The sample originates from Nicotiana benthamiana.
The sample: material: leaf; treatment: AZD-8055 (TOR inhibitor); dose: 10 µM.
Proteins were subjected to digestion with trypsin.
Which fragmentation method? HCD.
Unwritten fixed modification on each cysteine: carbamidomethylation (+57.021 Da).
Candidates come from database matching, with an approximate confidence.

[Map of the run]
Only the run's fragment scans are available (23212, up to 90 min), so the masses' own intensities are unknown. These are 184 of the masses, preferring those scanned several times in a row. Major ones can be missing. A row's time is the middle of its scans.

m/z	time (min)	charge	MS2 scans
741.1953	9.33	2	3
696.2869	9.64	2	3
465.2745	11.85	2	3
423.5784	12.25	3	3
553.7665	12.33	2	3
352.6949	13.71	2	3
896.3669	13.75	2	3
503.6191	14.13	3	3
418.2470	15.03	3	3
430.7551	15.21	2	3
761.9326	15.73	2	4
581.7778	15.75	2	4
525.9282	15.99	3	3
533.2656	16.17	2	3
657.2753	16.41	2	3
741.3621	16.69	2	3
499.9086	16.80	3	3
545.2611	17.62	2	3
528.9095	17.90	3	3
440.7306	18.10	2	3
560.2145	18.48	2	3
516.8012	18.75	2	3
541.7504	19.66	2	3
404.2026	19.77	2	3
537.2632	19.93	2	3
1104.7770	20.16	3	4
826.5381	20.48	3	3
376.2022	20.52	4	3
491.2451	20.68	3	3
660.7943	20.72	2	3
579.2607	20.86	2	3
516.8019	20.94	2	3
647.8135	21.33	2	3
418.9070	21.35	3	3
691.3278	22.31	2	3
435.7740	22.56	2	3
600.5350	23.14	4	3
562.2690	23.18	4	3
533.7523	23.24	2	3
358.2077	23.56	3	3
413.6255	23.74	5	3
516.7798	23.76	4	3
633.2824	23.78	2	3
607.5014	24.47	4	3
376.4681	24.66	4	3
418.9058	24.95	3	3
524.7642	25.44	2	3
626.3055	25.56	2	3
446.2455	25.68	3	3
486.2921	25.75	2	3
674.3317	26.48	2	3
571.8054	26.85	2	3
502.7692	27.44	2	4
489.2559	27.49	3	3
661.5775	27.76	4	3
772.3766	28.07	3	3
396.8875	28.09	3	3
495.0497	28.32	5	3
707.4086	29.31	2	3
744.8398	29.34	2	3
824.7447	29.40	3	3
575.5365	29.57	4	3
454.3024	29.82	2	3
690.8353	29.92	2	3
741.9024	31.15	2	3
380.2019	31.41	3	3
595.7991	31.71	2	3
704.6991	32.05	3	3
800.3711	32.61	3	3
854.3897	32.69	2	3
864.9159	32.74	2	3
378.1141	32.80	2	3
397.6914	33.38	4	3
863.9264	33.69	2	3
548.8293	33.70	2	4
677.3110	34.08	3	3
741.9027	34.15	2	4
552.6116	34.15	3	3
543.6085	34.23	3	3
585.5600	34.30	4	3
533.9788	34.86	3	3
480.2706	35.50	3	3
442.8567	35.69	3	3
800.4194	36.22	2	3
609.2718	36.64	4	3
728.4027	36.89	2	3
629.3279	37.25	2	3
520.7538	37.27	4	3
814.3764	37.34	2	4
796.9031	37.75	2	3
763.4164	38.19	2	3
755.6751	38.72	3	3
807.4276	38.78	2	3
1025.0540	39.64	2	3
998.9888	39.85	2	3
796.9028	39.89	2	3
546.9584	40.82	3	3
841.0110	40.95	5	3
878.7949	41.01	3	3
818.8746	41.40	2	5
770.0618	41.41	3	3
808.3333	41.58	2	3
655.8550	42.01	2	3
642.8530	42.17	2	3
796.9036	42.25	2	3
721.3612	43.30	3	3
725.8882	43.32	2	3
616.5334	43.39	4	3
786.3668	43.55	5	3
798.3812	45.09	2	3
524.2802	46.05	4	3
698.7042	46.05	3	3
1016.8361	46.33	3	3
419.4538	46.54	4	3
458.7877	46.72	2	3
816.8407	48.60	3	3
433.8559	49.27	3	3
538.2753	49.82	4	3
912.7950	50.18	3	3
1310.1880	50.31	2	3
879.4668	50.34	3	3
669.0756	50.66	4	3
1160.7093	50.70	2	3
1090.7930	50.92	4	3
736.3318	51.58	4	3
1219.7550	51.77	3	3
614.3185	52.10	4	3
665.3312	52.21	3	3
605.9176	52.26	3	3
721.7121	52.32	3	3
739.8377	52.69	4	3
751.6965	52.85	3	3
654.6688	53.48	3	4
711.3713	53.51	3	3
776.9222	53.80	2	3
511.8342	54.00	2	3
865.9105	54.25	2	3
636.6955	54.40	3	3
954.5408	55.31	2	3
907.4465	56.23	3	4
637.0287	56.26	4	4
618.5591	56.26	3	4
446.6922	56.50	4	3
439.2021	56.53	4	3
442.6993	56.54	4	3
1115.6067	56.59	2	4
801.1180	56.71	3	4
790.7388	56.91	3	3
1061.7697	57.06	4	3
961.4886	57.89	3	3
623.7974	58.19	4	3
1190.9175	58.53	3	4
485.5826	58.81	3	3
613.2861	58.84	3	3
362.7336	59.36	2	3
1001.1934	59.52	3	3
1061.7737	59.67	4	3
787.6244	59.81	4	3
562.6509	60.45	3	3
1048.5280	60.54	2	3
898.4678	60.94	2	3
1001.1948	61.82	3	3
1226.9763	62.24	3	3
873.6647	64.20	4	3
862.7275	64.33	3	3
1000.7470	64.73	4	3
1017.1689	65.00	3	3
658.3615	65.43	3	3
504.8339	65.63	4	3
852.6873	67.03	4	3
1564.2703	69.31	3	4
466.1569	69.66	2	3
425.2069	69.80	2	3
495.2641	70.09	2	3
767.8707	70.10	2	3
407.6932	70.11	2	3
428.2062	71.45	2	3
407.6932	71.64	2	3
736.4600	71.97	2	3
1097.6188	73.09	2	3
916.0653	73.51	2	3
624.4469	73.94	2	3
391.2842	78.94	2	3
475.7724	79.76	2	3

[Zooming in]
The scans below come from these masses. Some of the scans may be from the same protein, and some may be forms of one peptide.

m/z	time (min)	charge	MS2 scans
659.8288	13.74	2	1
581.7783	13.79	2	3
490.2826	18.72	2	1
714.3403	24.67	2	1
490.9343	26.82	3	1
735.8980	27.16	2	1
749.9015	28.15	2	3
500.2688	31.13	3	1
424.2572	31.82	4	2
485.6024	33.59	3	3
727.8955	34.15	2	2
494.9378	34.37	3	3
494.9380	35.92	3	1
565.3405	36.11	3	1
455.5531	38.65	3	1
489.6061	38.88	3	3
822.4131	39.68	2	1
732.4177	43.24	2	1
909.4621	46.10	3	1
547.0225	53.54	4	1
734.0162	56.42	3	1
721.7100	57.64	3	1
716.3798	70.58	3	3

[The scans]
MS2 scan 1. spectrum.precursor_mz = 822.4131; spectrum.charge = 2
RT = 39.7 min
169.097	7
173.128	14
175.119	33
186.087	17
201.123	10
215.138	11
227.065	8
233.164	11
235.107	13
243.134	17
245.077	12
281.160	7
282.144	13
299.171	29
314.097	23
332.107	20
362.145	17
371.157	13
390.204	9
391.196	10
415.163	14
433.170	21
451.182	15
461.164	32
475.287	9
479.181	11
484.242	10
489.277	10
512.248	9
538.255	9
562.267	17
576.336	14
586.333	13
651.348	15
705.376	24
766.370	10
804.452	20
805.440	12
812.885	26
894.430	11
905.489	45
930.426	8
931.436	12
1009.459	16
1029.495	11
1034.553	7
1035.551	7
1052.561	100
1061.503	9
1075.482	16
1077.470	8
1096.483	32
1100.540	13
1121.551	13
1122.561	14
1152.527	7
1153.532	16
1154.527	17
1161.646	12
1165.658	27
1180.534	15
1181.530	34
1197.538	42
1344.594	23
Possible sequences:
- EDSFIFTVETTGAVK - confident, 99%
From: DNA-directed RNA polymerases II, IV and V subunit 3 (LOC107832026, A0A1S4DQA5, Nicotiana tabacum)
Peaks accounted for: 475.287 y5; 576.336 y6; 705.376 y7; 804.452 y8; 905.489 y9; 1052.561 y10; 1165.658 y11; 245.077 b2; 332.107 b3; 479.181 b4; 1034.553 y10-H2O; 1035.551 y10-NH3; 227.065 b2-H2O; 314.097 b3-H2O; 461.164 b4-H2O; 451.182 a4

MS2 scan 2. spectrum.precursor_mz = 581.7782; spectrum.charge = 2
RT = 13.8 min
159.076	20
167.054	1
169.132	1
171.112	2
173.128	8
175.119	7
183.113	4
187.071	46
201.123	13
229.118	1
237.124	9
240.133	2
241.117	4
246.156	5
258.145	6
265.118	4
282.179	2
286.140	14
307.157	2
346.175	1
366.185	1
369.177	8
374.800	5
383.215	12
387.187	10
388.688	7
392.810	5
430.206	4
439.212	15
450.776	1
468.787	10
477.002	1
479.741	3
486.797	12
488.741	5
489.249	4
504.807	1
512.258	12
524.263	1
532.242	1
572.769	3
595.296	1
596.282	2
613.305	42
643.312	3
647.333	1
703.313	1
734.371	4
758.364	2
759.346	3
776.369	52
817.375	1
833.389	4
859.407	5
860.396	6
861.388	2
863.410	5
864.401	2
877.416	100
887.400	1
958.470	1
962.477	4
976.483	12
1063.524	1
Possible sequences:
- DAVTYTEHAR - confident, 99%
From: Histone H4 (LOC104249611, A0A1U7Z0C3, Nicotiana sylvestris)
Peaks accounted for: 175.119 y1; 246.156 y2; 383.215 y3; 512.258 y4; 613.305 y5; 307.157 y5++; 776.369 y6; 388.688 y6++; 877.416 y7; 439.212 y7++; 976.483 y8; 488.741 y8++; 524.263 y9++; 187.071 b2; 286.140 b3; 387.187 b4; 366.185 y3-NH3; 595.296 y5-H2O; 596.282 y5-NH3; 758.364 y6-H2O; 759.346 y6-NH3; 859.407 y7-H2O; 860.396 y7-NH3; 430.206 y7-H2O++; 958.470 y8-H2O; 479.741 y8-H2O++; 369.177 b4-H2O; 532.242 b5-H2O; 159.076 a2; 258.145 a3; 572.769 prec-H2O++; 171.112 AV internal; 237.124 TY-CO internal; 265.118 TY internal
Probable second peptide in the scan: VTVESAEATQK (2+), giving 201.123 b2; 647.333 y6; 734.371 y7; 863.410 y8; 962.477 y9; 1063.524 y10

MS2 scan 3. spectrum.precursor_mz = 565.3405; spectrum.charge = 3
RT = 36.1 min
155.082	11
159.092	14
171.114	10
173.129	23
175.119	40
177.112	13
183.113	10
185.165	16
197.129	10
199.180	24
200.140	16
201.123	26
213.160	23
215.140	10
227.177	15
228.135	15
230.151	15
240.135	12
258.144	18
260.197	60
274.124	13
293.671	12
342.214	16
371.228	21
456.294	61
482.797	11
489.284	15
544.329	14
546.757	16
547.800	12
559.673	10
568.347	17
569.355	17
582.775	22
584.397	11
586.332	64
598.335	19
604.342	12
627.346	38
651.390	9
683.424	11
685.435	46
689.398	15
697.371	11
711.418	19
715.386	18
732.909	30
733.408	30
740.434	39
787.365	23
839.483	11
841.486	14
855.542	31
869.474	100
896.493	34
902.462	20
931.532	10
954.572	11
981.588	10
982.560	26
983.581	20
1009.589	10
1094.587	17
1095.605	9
Possible sequences:
- VLRDNIQGITKPAIR - confident, 99%
From: Histone H4 (LOC104249611, A0A1U7Z0C3, Nicotiana sylvestris)
Peaks accounted for: 175.119 y1; 456.294 y4; 584.397 y5; 685.435 y6; 855.542 y8; 213.160 b2; 598.335 b5; 711.418 b6; 839.483 b7; 896.493 b8; 1009.589 b9; 342.214 y3-NH3; 732.909 y13-NH3++; 185.165 a2; 683.424 a6; 981.588 a9; 559.673 prec-NH3+++; 733.408 y13-NH3++ 13C

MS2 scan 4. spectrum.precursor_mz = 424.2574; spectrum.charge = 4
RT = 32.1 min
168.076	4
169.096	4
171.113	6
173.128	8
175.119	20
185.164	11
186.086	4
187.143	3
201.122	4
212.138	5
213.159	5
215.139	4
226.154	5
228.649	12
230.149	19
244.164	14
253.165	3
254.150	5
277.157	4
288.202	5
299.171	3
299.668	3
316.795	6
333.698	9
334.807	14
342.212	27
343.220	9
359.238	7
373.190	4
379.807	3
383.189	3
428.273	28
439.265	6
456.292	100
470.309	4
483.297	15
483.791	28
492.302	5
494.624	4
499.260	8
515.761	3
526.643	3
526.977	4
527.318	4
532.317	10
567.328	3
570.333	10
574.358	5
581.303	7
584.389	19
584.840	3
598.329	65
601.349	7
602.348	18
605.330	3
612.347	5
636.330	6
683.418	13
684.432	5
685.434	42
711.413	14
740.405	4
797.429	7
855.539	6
Same neutral mass as scan 3, at another charge, but 4 min earlier. Shared peaks include that scan's b2, b5, b6, y1, y4, y5, y6 and y8.
Possible sequences:
- VLRDNIQGITKPAIR - confident, 99%
From: Histone H4 (LOC104249611, A0A1U7Z0C3, Nicotiana sylvestris)
Peaks accounted for: 175.119 y1; 288.202 y2; 359.238 y3; 456.292 y4; 228.649 y4++; 584.389 y5; 685.434 y6; 343.220 y6++; 855.539 y8; 428.273 y8++; 492.302 y9++; 494.624 y13+++; 532.317 y14+++; 213.159 b2; 598.329 b5; 299.668 b5++; 711.413 b6; 342.212 y3-NH3; 439.265 y4-NH3; 483.297 y9-H2O++; 483.791 y9-NH3++; 581.303 b5-NH3; 185.164 a2; 570.333 a5; 683.418 a6; 169.096 PA internal; 171.113 GI internal; 186.086 QG internal; 187.143 IT-CO internal; 212.138 TK-H2O internal; 215.139 IT internal; 226.154 KP internal; 230.149 TK internal; 299.171 IQG internal; 499.260 LRDN internal

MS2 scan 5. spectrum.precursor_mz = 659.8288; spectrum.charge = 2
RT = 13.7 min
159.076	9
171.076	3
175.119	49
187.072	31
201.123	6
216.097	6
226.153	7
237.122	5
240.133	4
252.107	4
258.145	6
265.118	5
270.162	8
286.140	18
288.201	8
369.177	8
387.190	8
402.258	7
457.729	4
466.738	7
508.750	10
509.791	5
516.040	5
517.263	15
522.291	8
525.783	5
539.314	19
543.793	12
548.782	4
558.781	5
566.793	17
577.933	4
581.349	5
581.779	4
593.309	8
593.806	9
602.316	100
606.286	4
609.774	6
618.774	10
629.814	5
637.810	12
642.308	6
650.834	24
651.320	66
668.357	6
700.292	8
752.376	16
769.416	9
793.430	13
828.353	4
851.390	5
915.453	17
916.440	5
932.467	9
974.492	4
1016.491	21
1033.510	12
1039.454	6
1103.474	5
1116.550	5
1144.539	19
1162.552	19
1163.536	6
Relative to scan 2, the neutral mass is about 156.10 Da heavier. Shared peaks include scan 2's b2, b3, b4 and y1. Shifted by that mass: that scan's y2 to 402.258 (y3 here), y3 to 539.314 (y4 here), y4 to 668.357 (y5 here), y5 to 769.416 (y6 here), y6 to 932.467 (y7 here).
Possible sequences:
- DAVTYTEHARR - confident, 99%
From: Histone H4 (LOC104249611, A0A1U7Z0C3, Nicotiana sylvestris)
Peaks accounted for: 175.119 y1; 402.258 y3; 539.314 y4; 668.357 y5; 769.416 y6; 932.467 y7; 466.738 y7++; 1033.510 y8; 517.263 y8++; 566.793 y9++; 602.316 y10++; 187.072 b2; 286.140 b3; 387.190 b4; 1144.539 b10; 522.291 y4-NH3; 752.376 y6-NH3; 915.453 y7-NH3; 457.729 y7-H2O++; 1016.491 y8-NH3; 508.750 y8-NH3++; 593.309 y10-H2O++; 593.806 y10-NH3++; 369.177 b4-H2O; 159.076 a2; 258.145 a3; 1116.550 a10; 651.320 prec-NH3++; 201.123 VT internal; 237.122 TY-CO internal; 265.118 TY internal

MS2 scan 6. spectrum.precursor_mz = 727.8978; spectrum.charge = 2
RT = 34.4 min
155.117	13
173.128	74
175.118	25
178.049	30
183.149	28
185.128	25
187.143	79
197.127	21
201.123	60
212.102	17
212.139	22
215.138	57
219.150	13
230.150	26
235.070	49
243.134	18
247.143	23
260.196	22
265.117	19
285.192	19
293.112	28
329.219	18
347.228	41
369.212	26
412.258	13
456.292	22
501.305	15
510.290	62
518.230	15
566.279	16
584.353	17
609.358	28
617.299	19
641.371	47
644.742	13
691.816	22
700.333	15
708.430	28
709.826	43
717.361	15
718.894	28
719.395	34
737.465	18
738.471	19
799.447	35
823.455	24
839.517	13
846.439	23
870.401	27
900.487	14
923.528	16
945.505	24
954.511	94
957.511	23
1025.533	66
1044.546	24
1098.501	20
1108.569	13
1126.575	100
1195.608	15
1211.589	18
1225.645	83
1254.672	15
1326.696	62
Possible sequences:
- KTVTAMDVVYSLK - confident, 99%
From: a variant or close relative of Histone H4 (LOC104249611, A0A1U7Z0C3, Nicotiana sylvestris)
Peaks accounted for: 260.196 y2; 347.228 y3; 510.290 y4; 609.358 y5; 708.430 y6; 823.455 y7; 1025.533 y9; 1126.575 y10; 1225.645 y11; 1326.696 y12; 230.150 b2; 329.219 b3; 501.305 b5; 846.439 b8; 945.505 b9; 1108.569 b10; 1195.608 b11; 212.139 b2-H2O; 412.258 b4-H2O; 718.894 prec-H2O++; 719.395 prec-NH3++; 173.128 TV-CO internal; 201.123 TV internal

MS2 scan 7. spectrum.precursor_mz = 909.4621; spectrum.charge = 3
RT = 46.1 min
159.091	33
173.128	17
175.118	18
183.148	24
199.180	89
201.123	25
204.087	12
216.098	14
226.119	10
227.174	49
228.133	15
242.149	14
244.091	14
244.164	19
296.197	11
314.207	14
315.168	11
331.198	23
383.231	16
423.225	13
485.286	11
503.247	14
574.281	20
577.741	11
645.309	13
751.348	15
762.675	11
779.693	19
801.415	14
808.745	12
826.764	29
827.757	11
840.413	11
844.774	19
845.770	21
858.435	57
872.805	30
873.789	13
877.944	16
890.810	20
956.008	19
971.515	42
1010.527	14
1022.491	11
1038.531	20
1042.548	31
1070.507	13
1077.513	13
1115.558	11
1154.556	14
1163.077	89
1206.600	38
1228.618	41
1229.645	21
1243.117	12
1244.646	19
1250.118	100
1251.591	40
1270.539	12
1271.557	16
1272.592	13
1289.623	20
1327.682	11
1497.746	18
Possible sequences:
- LLSSPSDDVREQAVWALGNIAGDSPK with an M+1 precursor - confident, 99%
From: Importin subunit alpha (LOC104236794, A0A1U7XRK2, Nicotiana sylvestris)
Peaks accounted for: 244.164 y2; 331.198 y3; 503.247 y5; 574.281 y6; 801.415 y8; 858.435 y9; 971.515 y10; 1042.548 y11; 1228.618 y12; 1327.682 y13; 956.008 y18++; 1163.077 y22++; 1206.600 y23++; 1250.118 y24++; 227.174 b2; 314.207 b3; 1497.746 b14; 877.944 b16++; 840.413 y9-H2O; 1154.556 y22-NH3++; 296.197 b3-H2O; 383.231 b4-H2O; 199.180 a2; 173.128 LS-CO internal; 201.123 LS internal; 228.133 NI internal; 242.149 ALG internal; 244.091 AGD internal; 159.091 W immonium

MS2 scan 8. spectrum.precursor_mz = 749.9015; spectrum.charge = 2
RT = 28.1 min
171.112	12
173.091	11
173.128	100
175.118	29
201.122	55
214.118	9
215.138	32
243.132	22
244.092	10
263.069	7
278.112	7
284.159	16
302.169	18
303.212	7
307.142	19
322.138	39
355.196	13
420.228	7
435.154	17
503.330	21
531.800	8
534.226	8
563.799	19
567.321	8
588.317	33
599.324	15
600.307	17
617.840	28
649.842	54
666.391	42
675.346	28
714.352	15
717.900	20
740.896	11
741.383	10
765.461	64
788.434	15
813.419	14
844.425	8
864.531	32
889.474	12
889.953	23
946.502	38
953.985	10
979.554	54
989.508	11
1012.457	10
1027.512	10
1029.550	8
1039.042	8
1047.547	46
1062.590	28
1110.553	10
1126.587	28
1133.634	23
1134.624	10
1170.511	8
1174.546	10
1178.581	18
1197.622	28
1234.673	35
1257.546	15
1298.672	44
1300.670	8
Possible sequences:
- TVTAM[Oxidation]DVVYSLKR - confident, 99%
From: a variant or close relative of Histone H4 (LOC104249611, A0A1U7Z0C3, Nicotiana sylvestris)
Peaks accounted for: 175.118 y1; 303.212 y2; 503.330 y4; 666.391 y5; 765.461 y6; 864.531 y7; 979.554 y8; 1126.587 y9; 563.799 y9++; 1197.622 y10; 599.324 y10++; 1298.672 y11; 649.842 y11++; 201.122 b2; 302.169 b3; 1062.590 y9-CH4SO; 531.800 y9-CH4SO++; 1133.634 y10-CH4SO; 567.321 y10-CH4SO++; 1234.673 y11-CH4SO; 617.840 y11-CH4SO++; 284.159 b3-H2O; 355.196 b4-H2O; 1178.581 b11-H2O; 173.128 a2; 717.900 prec-CH4SO++; 740.896 prec-H2O++; 741.383 prec-NH3++; 173.091 TA internal; 263.069 M[Oxidation]D internal; 435.154 TAM[Oxidation]D internal

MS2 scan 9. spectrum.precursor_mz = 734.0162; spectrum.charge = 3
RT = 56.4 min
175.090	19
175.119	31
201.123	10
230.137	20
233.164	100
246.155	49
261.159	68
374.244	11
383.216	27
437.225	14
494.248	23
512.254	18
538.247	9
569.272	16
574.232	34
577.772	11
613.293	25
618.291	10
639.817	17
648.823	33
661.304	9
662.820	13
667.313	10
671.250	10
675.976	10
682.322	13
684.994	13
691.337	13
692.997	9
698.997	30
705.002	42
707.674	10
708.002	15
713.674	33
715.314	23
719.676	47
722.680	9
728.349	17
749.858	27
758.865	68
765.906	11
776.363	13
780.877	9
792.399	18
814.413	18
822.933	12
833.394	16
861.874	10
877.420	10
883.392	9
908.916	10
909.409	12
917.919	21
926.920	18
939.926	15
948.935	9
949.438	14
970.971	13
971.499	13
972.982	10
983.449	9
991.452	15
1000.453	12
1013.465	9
Relative to scan 2, the neutral mass is about 1037.48 Da heavier. The peaks in common include scan 2's y1, y2, y3, y4, y6 and y7.
Possible sequences:
- IFLENVIRDAVTYTEHAR plus an iron(III) ion in place of three protons (+52.911 Da), site not determined - fairly confident, 90%
From: Histone H4 (LOC104249611, A0A1U7Z0C3, Nicotiana sylvestris)
Peaks accounted for: 175.119 y1; 246.155 y2; 383.216 y3; 512.254 y4; 776.363 y6; 877.420 y7; 765.906 y13++; 822.933 y14++; 261.159 b2; 374.244 b3; 909.409 b15++; 1013.465 b17++; 494.248 y4-H2O; 814.413 y14-NH3++; 233.164 a2; 728.349 prec-NH3+++

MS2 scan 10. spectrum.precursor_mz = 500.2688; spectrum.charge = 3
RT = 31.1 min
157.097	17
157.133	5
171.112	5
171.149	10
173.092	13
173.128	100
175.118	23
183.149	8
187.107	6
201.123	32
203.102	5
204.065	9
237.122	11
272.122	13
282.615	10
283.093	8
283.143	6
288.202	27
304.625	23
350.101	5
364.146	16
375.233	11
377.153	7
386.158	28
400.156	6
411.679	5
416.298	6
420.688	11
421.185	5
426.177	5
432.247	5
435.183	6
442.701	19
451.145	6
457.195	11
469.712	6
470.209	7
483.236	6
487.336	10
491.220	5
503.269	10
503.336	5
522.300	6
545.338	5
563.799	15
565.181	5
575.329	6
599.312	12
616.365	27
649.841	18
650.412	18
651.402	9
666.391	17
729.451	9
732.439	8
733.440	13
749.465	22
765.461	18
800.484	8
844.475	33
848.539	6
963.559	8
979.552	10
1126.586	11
The same neutral mass as scan 8, at another charge, but 3 min later. Shared peaks include that scan's y1, y5, y6, y8, y9, y9++, y10++ and y11++.
Possible sequences:
- TVTAM[Oxidation]DVVYSLKR - confident, 99%
From: a variant or close relative of Histone H4 (LOC104249611, A0A1U7Z0C3, Nicotiana sylvestris)
Peaks accounted for: 175.118 y1; 416.298 y3; 666.391 y5; 765.461 y6; 979.552 y8; 1126.586 y9; 563.799 y9++; 599.312 y10++; 649.841 y11++; 201.123 b2; 173.128 a2

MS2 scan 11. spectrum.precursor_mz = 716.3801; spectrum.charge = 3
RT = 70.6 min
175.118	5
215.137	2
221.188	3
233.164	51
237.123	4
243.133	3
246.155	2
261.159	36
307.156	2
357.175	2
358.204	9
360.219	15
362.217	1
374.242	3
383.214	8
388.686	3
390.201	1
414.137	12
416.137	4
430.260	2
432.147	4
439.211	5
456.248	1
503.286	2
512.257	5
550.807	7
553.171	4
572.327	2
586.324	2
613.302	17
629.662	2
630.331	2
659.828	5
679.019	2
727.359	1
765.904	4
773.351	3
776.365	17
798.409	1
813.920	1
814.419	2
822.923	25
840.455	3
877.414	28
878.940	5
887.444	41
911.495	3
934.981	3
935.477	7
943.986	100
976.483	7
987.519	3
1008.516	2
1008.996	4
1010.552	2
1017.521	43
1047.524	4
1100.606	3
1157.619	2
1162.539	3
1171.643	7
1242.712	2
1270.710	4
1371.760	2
Against scan 9, the neutral mass is about 52.91 Da lighter. Shared peaks include that scan's y1, y2, y3, y4, y6, y7, y13++ and y14++.
Possible sequences:
- IFLENVIRDAVTYTEHAR - confident, 99%
From: Histone H4 (LOC104249611, A0A1U7Z0C3, Nicotiana sylvestris)
Peaks accounted for: 175.118 y1; 246.155 y2; 383.214 y3; 512.257 y4; 613.302 y5; 307.156 y5++; 776.365 y6; 388.686 y6++; 877.414 y7; 439.211 y7++; 976.483 y8; 1047.524 y9; 1162.539 y10; 659.828 y11++; 765.904 y13++; 822.923 y14++; 887.444 y15++; 943.986 y16++; 629.662 y16+++; 1017.521 y17++; 261.159 b2; 374.242 b3; 503.286 b4; 1100.606 b9; 550.807 b9++; 1171.643 b10; 586.324 b10++; 1270.710 b11; 1371.760 b12; 813.920 y14-H2O++; 934.981 y16-H2O++; 935.477 y16-NH3++; 1008.516 y17-H2O++; 233.164 a2; 1242.712 a11; 215.137 LE-CO internal; 243.133 LE internal; 357.175 LEN internal; 390.201 FLE internal; 814.419 y14-H2O++ 13C

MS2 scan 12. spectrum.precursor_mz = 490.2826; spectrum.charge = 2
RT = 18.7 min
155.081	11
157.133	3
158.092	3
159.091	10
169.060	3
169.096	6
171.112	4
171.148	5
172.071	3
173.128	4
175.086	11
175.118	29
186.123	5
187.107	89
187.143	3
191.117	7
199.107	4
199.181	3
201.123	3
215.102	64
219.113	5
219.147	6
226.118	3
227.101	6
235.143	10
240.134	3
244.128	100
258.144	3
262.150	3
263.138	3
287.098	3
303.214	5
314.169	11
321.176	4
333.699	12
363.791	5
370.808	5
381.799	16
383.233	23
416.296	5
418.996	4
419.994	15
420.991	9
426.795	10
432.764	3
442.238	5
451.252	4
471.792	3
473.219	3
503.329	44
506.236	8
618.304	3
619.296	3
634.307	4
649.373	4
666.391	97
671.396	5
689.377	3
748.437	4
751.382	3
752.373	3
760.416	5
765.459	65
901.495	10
Compared with scan 10, this peptide measures about 519.23 Da lighter. The peaks in common include that scan's y1, y3, y5 and y6.
Possible sequences:
- DVVYSLKR - confident, 99%
From: a variant or close relative of Histone H4 (LOC104249611, A0A1U7Z0C3, Nicotiana sylvestris)
Peaks accounted for: 175.118 y1; 303.214 y2; 416.296 y3; 503.329 y4; 666.391 y5; 333.699 y5++; 765.459 y6; 383.233 y6++; 432.764 y7++; 215.102 b2; 314.169 b3; 158.092 y1-NH3; 748.437 y6-NH3; 187.107 a2; 173.128 SL-CO internal; 201.123 SL internal; 235.143 VY-CO internal; 263.138 VY internal

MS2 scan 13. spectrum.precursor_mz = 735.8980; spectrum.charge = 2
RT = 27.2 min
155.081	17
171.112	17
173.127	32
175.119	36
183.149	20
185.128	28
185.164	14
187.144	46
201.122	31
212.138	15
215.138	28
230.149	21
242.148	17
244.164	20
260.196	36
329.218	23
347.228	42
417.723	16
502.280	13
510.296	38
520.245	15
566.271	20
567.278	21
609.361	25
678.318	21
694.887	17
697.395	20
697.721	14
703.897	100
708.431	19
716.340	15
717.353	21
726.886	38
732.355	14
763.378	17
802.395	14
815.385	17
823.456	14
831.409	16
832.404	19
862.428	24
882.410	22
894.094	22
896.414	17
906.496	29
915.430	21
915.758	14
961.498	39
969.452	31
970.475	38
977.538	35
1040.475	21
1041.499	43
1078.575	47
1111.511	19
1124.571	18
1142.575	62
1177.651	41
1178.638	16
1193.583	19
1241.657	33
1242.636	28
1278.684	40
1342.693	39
Relative to scan 6, the neutral mass is about 16.00 Da heavier. The peaks in common include scan 6's b2, b3, y2, y3, y4, y5, y6 and y7. Moved by the same mass: scan 6's b8 to 862.428, b9 to 961.498, b10 to 1124.571, y10 to 1142.575, y11 to 1241.657.
Possible sequences:
- KTVTAM[Oxidation]DVVYSLK - confident, 99%
From: a variant or close relative of Histone H4 (LOC104249611, A0A1U7Z0C3, Nicotiana sylvestris)
Peaks accounted for: 260.196 y2; 347.228 y3; 510.296 y4; 609.361 y5; 708.431 y6; 823.456 y7; 970.475 y8; 1142.575 y10; 1241.657 y11; 1342.693 y12; 230.149 b2; 329.218 b3; 763.378 b7; 862.428 b8; 961.498 b9; 1124.571 b10; 906.496 y8-CH4SO; 1078.575 y10-CH4SO; 1177.651 y11-CH4SO; 212.138 b2-H2O; 1193.583 b11-H2O; 703.897 prec-CH4SO++; 726.886 prec-H2O++

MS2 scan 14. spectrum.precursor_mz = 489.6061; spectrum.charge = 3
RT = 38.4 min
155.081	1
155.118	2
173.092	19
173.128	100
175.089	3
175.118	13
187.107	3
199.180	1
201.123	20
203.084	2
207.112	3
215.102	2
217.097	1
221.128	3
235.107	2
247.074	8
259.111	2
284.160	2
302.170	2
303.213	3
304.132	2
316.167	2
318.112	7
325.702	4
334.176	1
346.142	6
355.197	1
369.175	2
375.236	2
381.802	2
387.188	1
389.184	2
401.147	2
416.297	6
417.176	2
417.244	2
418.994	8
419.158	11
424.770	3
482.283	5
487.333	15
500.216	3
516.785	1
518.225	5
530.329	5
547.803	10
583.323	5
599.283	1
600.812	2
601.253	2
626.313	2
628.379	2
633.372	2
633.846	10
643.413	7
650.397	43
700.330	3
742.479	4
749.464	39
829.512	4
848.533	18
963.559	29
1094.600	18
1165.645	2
Possible sequences:
- TVTAMDVVYALKR - confident, 99%
From: Histone H4 (LOC104249611, A0A1U7Z0C3, Nicotiana sylvestris)
Peaks accounted for: 175.118 y1; 303.213 y2; 416.297 y3; 487.333 y4; 650.397 y5; 325.702 y5++; 749.464 y6; 375.236 y6++; 848.533 y7; 424.770 y7++; 963.559 y8; 482.283 y8++; 1094.600 y9; 547.803 y9++; 1165.645 y10; 583.323 y10++; 633.846 y11++; 201.123 b2; 302.170 b3; 633.372 y5-NH3; 284.160 b3-H2O; 355.197 b4-H2O; 700.330 b7-H2O; 173.128 a2; 155.081 TA-H2O internal; 173.092 TA internal; 175.089 AM-CO internal; 187.107 DV-CO internal; 203.084 AM internal; 207.112 YA-CO internal; 215.102 DV internal; 235.107 YA internal; 247.074 MD internal; 304.132 TAM internal; 318.112 AMD internal; 334.176 VYA internal; 346.142 MDV internal; 417.176 AMDV internal; 419.158 TAMD internal

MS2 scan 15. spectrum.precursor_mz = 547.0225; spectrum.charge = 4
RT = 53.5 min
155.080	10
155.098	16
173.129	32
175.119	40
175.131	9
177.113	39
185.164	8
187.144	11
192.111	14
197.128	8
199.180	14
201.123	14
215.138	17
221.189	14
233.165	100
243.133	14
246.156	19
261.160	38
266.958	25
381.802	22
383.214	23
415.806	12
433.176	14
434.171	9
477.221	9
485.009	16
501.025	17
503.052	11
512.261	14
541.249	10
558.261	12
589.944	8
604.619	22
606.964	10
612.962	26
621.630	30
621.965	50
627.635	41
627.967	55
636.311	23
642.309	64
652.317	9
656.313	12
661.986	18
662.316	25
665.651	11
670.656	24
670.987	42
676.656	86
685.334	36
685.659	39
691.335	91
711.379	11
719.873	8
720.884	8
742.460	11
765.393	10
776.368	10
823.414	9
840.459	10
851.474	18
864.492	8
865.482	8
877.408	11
Compared with scan 11, the neutral mass is about 37.94 Da heavier. The peaks in common include that scan's b2, y1, y2, y3, y4, y6 and y7. Moved by the same mass, divided by the ion's charge: scan 11's y16+++ to 642.309.
Possible sequences:
- IFLENVIRDAVTYTEHAR and a calcium ion in place of two protons (+37.947 Da), position not fixed by the fragments - fairly confident, 90%
From: Histone H4 (LOC104249611, A0A1U7Z0C3, Nicotiana sylvestris)
Peaks accounted for: 175.119 y1; 246.156 y2; 383.214 y3; 192.111 y3++; 512.261 y4; 776.368 y6; 877.408 y7; 604.619 y15+++; 642.309 y16+++; 691.335 y17+++; 261.160 b2; 670.987 b17+++; 233.165 a2

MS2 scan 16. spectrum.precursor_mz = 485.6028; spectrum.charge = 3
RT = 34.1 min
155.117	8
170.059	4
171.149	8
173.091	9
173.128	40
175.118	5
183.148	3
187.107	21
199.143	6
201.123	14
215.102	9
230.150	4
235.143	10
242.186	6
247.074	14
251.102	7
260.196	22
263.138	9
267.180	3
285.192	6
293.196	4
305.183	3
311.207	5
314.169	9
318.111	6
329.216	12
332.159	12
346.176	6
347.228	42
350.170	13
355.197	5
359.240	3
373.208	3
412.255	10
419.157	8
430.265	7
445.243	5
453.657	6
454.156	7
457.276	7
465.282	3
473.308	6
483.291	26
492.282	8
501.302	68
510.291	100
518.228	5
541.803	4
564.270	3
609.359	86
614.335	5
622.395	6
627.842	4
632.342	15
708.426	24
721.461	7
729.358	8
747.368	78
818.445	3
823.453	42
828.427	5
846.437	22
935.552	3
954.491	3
Same neutral mass as scan 6, at another charge and at about the same time. Recurring here: that scan's b5, b8, y2, y3, y4, y5, y6 and y7.
Possible sequences:
- KTVTAMDVVYSLK - confident, 99%
From: a variant or close relative of Histone H4 (LOC104249611, A0A1U7Z0C3, Nicotiana sylvestris)
Peaks accounted for: 260.196 y2; 347.228 y3; 510.291 y4; 609.359 y5; 305.183 y5++; 708.426 y6; 823.453 y7; 954.491 y8; 230.150 b2; 329.216 b3; 430.265 b4; 501.302 b5; 632.342 b6; 747.368 b7; 846.437 b8; 242.186 y2-H2O; 492.282 y4-H2O; 311.207 b3-H2O; 412.255 b4-H2O; 483.291 b5-H2O; 614.335 b6-H2O; 729.358 b7-H2O; 828.427 b8-H2O; 473.308 a5; 818.445 a8; 171.149 VV-CO internal; 173.091 TA internal; 173.128 TV-CO internal; 187.107 DV-CO internal; 199.143 VV internal; 201.123 TV internal; 215.102 DV internal; 235.143 VY-CO internal; 247.074 MD internal; 251.102 YS internal; 263.138 VY internal; 314.169 DVV internal; 318.111 AMD internal; 332.159 VYS-H2O internal; 350.170 VYS internal; 373.208 TVTA internal; 419.157 TAMD internal

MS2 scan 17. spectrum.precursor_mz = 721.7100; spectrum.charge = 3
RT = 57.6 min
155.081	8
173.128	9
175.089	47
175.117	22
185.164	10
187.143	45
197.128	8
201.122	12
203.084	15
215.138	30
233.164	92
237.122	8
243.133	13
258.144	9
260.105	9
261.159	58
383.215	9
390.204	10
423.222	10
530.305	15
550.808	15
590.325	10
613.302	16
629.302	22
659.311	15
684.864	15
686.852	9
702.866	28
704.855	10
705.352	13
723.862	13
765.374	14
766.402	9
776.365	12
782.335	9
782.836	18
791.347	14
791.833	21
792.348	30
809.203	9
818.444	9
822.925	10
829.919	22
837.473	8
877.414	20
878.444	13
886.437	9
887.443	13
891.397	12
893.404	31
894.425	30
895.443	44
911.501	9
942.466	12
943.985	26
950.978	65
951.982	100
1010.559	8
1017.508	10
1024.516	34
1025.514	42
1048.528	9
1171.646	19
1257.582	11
Possible sequences: none found

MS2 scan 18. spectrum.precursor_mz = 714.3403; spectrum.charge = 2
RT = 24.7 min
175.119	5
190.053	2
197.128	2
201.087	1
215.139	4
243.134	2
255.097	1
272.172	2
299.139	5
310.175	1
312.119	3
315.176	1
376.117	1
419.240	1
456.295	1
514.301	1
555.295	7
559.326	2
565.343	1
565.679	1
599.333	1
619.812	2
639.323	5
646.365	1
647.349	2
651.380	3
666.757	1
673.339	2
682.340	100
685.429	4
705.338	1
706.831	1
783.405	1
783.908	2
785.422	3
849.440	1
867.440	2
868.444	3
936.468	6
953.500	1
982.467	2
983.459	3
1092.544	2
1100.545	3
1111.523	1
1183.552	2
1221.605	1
Possible sequences:
- [Acetyl]-M[Oxidation]EGVSYQRFPR - confident, 99%
From: DNA-directed RNA polymerases II, IV and V subunit 3 (LOC107832026, A0A1S4DQA5, Nicotiana tabacum)
Peaks accounted for: 175.119 y1; 272.172 y2; 419.240 y3; 953.500 y7; 555.295 y9++; 619.812 y10++; 190.053 b1; 376.117 b3; 849.440 y6-NH3; 936.468 y7-NH3; 1221.605 y10-NH3; 255.097 b2-CH4SO; 312.119 b3-CH4SO; 682.340 prec-CH4SO++; 705.338 prec-H2O++

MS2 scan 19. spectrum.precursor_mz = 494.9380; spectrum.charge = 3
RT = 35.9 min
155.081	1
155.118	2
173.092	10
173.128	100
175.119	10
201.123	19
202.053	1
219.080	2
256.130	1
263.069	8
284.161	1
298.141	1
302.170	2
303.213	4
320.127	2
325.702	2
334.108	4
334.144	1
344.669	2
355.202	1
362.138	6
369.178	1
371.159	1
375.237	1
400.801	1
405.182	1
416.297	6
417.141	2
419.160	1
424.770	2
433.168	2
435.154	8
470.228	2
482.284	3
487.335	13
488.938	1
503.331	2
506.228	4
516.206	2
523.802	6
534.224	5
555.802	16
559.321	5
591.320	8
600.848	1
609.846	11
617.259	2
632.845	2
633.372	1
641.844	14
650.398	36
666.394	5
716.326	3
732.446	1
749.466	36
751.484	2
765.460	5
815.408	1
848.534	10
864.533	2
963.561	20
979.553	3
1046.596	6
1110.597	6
Against scan 14, this peptide measures about 16.00 Da heavier. The peaks in common include scan 14's y5, y5++, y6, y6++, y7, y7++, y8 and y8++. Shifted by that mass, divided by the ion's charge: that scan's y9 to 1110.597, y9++ to 555.802, y10++ to 591.320, y11++ to 641.844.
Possible sequences:
- TVTAM[Oxidation]DVVYALKR - confident, 99%
From: Histone H4 (LOC104249611, A0A1U7Z0C3, Nicotiana sylvestris)
Peaks accounted for: 175.119 y1; 303.213 y2; 416.297 y3; 487.335 y4; 650.398 y5; 325.702 y5++; 749.466 y6; 375.237 y6++; 848.534 y7; 424.770 y7++; 963.561 y8; 482.284 y8++; 1110.597 y9; 555.802 y9++; 591.320 y10++; 641.844 y11++; 201.123 b2; 302.170 b3; 633.372 y5-NH3; 732.446 y6-NH3; 1046.596 y9-CH4SO; 523.802 y9-CH4SO++; 559.321 y10-CH4SO++; 609.846 y11-CH4SO++; 632.845 y11-H2O++; 284.161 b3-H2O; 617.259 b6-H2O; 716.326 b7-H2O; 173.128 a2; 488.938 prec-H2O+++; 155.081 TA-H2O internal; 173.092 TA internal; 219.080 AM[Oxidation] internal; 263.069 M[Oxidation]D internal; 320.127 TAM[Oxidation] internal; 334.108 AM[Oxidation]D internal; 362.138 M[Oxidation]DV internal; 435.154 TAM[Oxidation]D internal

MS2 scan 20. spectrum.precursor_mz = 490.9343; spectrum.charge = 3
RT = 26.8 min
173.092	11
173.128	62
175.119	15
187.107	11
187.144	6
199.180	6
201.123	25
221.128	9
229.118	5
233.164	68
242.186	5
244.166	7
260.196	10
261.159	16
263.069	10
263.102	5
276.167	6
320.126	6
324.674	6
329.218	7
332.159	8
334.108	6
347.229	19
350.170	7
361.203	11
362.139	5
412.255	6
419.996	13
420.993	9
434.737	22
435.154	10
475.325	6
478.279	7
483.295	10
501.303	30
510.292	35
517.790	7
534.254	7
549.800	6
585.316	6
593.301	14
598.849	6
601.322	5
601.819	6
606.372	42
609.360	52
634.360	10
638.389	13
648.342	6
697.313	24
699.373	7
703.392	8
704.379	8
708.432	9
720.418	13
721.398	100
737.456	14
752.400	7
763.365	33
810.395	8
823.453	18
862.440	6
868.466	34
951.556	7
Same neutral mass as scan 13, in a different charge state and at about the same time. Shared peaks include that scan's b7, b8, y2, y3, y4, y5, y6 and y7.
Possible sequences:
- KTVTAM[Oxidation]DVVYSLK - confident, 99%
From: a variant or close relative of Histone H4 (LOC104249611, A0A1U7Z0C3, Nicotiana sylvestris)
Peaks accounted for: 260.196 y2; 347.229 y3; 510.292 y4; 609.360 y5; 708.432 y6; 823.453 y7; 329.218 b3; 501.303 b5; 648.342 b6; 324.674 b6++; 763.365 b7; 862.440 b8; 242.186 y2-H2O; 412.255 b4-H2O; 483.295 b5-H2O; 320.126 TAM[Oxidation] internal; 332.159 VYS-H2O internal; 334.108 AM[Oxidation]D internal; 350.170 VYS internal; 362.139 M[Oxidation]DV internal; 435.154 TAM[Oxidation]D internal

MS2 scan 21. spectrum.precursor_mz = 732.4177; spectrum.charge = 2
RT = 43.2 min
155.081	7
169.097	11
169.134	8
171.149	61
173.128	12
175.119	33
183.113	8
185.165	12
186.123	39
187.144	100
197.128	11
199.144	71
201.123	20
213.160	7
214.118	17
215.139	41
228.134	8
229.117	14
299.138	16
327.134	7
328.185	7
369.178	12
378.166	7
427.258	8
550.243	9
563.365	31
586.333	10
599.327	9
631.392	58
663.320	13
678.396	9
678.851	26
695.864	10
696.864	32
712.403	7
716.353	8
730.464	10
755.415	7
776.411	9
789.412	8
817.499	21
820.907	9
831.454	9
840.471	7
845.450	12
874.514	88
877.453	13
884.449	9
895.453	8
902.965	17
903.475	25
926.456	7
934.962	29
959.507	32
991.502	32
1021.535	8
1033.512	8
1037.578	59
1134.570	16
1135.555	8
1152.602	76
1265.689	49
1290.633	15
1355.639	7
Possible sequences:
- VVIDYGSVPIFVR - confident, 99%
From: Importin subunit alpha (LOC104236794, A0A1U7XRK2, Nicotiana sylvestris)
Peaks accounted for: 175.119 y1; 631.392 y5; 730.464 y6; 817.499 y7; 874.514 y8; 1037.578 y9; 1152.602 y10; 1265.689 y11; 199.144 b2; 427.258 b4; 716.353 b7-H2O; 171.149 a2; 328.185 VID internal

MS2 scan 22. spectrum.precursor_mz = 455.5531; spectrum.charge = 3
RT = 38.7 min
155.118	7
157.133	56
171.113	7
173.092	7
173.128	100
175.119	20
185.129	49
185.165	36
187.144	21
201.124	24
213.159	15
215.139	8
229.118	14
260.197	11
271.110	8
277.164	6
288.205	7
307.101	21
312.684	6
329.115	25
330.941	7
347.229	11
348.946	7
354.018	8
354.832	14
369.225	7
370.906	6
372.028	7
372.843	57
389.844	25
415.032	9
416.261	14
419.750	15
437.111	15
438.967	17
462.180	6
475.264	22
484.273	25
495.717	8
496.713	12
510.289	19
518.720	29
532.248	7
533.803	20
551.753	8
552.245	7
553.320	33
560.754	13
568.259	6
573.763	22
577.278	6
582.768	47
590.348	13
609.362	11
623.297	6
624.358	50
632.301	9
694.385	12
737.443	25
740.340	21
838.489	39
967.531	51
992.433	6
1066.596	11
Relative to scan 6, the neutral mass is about 90.14 Da lighter. The peaks in common include scan 6's y2, y3, y4 and y5.
Possible sequences:
- TVTAMDVVYSLK with a calcium ion in place of two protons (+37.947 Da); the site is not settled - fairly confident, 90%
From: a variant or close relative of Histone H4 (LOC104249611, A0A1U7Z0C3, Nicotiana sylvestris)
Peaks accounted for: 260.197 y2; 347.229 y3; 510.289 y4; 609.362 y5; 532.248 y9++; 582.768 y10++; 632.301 y11++; 201.124 b2; 573.763 y10-H2O++; 623.297 y11-H2O++; 173.128 a2

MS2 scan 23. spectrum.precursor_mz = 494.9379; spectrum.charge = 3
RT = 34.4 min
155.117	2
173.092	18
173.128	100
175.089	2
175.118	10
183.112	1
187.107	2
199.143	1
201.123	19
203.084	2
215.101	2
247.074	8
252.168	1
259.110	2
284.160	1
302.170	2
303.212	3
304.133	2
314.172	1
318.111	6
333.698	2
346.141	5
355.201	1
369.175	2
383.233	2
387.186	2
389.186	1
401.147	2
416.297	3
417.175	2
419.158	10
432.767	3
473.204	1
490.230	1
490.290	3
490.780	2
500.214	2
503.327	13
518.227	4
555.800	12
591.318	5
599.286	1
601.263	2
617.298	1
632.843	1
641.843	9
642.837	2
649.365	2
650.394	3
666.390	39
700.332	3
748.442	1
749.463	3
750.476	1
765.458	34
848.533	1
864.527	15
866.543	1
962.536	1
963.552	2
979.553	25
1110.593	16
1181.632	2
Relative to scan 10, the neutral mass is about 15.99 Da lighter. Shared peaks include scan 10's b2, y1, y3, y5, y6 and y8. Shifted by that mass, divided by the ion's charge: scan 10's y9 to 1110.593, y9++ to 555.800, y10++ to 591.318, y11++ to 641.843.
Possible sequences:
- TVTAMDVVYSLKR - confident, 99%
From: a variant or close relative of Histone H4 (LOC104249611, A0A1U7Z0C3, Nicotiana sylvestris)
Peaks accounted for: 175.118 y1; 303.212 y2; 416.297 y3; 503.327 y4; 252.168 y4++; 666.390 y5; 333.698 y5++; 765.458 y6; 383.233 y6++; 864.527 y7; 432.767 y7++; 979.553 y8; 1110.593 y9; 555.800 y9++; 1181.632 y10; 591.318 y10++; 641.843 y11++; 201.123 b2; 302.170 b3; 649.365 y5-NH3; 962.536 y8-NH3; 632.843 y11-H2O++; 183.112 b2-H2O; 284.160 b3-H2O; 601.263 b6-H2O; 700.332 b7-H2O; 173.128 a2; 173.092 TA internal; 175.089 AM-CO internal; 187.107 DV-CO internal; 199.143 VV internal; 203.084 AM internal; 215.101 DV internal; 247.074 MD internal; 304.133 TAM internal; 314.172 DVV internal; 318.111 AMD internal; 346.141 MDV internal; 417.175 AMDV internal; 419.158 TAMD internal

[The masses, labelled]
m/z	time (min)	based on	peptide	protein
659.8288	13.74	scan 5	DAVTYTEHARR	Histone H4 (A0A1U7Z0C3)
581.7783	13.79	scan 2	DAVTYTEHAR	Histone H4 (A0A1U7Z0C3)
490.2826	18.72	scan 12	DVVYSLKR	a variant or close relative of Histone H4 (A0A1U7Z0C3)
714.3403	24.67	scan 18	[Acetyl]-M[Oxidation]EGVSYQRFPR	DNA-directed RNA polymerases II, IV and V subunit 3 (A0A1S4DQA5)
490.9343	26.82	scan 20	KTVTAM[Oxidation]DVVYSLK	a variant or close relative of Histone H4 (A0A1U7Z0C3)
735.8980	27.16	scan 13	KTVTAM[Oxidation]DVVYSLK	a variant or close relative of Histone H4 (A0A1U7Z0C3)
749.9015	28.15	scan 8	TVTAM[Oxidation]DVVYSLKR	a variant or close relative of Histone H4 (A0A1U7Z0C3)
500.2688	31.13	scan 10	TVTAM[Oxidation]DVVYSLKR	a variant or close relative of Histone H4 (A0A1U7Z0C3)
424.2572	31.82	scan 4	VLRDNIQGITKPAIR	Histone H4 (A0A1U7Z0C3)
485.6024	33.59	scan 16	KTVTAMDVVYSLK	a variant or close relative of Histone H4 (A0A1U7Z0C3)
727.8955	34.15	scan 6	KTVTAMDVVYSLK	a variant or close relative of Histone H4 (A0A1U7Z0C3)
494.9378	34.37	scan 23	TVTAMDVVYSLKR	a variant or close relative of Histone H4 (A0A1U7Z0C3)
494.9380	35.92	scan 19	TVTAM[Oxidation]DVVYALKR	Histone H4 (A0A1U7Z0C3)
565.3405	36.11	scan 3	VLRDNIQGITKPAIR	Histone H4 (A0A1U7Z0C3)
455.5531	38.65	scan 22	TVTAMDVVYSLK plus a calcium ion in place of two protons (+37.947 Da), site not determined	a variant or close relative of Histone H4 (A0A1U7Z0C3)
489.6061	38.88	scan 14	TVTAMDVVYALKR	Histone H4 (A0A1U7Z0C3)
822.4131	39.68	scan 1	EDSFIFTVETTGAVK	DNA-directed RNA polymerases II, IV and V subunit 3 (A0A1S4DQA5)
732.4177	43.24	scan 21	VVIDYGSVPIFVR	Importin subunit alpha (A0A1U7XRK2)
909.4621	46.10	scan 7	LLSSPSDDVREQAVWALGNIAGDSPK with an M+1 precursor	Importin subunit alpha (A0A1U7XRK2)
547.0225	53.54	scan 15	IFLENVIRDAVTYTEHAR with a calcium ion in place of two protons (+37.947 Da) (unlocalised)	Histone H4 (A0A1U7Z0C3)
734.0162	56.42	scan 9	IFLENVIRDAVTYTEHAR and an iron(III) ion in place of three protons (+52.911 Da), position not fixed by the fragments	Histone H4 (A0A1U7Z0C3)
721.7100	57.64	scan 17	unlabelled	-
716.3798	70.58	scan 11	IFLENVIRDAVTYTEHAR	Histone H4 (A0A1U7Z0C3)

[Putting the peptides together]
- Scans 1 and 18: 2 peptides of DNA-directed RNA polymerases II, IV and V subunit 3 (LOC107832026, A0A1S4DQA5, Nicotiana tabacum). These scans cover residues 1-11 and 262-276 of its 318 residues.
- Scans 2, 3, 4, 5, 6, 8, 9, 10, 11, 12, 13, 14, 15, 16, 19, 20, 22 and 23: 9 peptides of Histone H4 (LOC104249611, A0A1U7Z0C3, Nicotiana sylvestris) or of its close relatives.
- Scans 7 and 21: 2 peptides of Importin subunit alpha (LOC104236794, A0A1U7XRK2, Nicotiana sylvestris). These scans cover residues 155-193 of its 532 residues.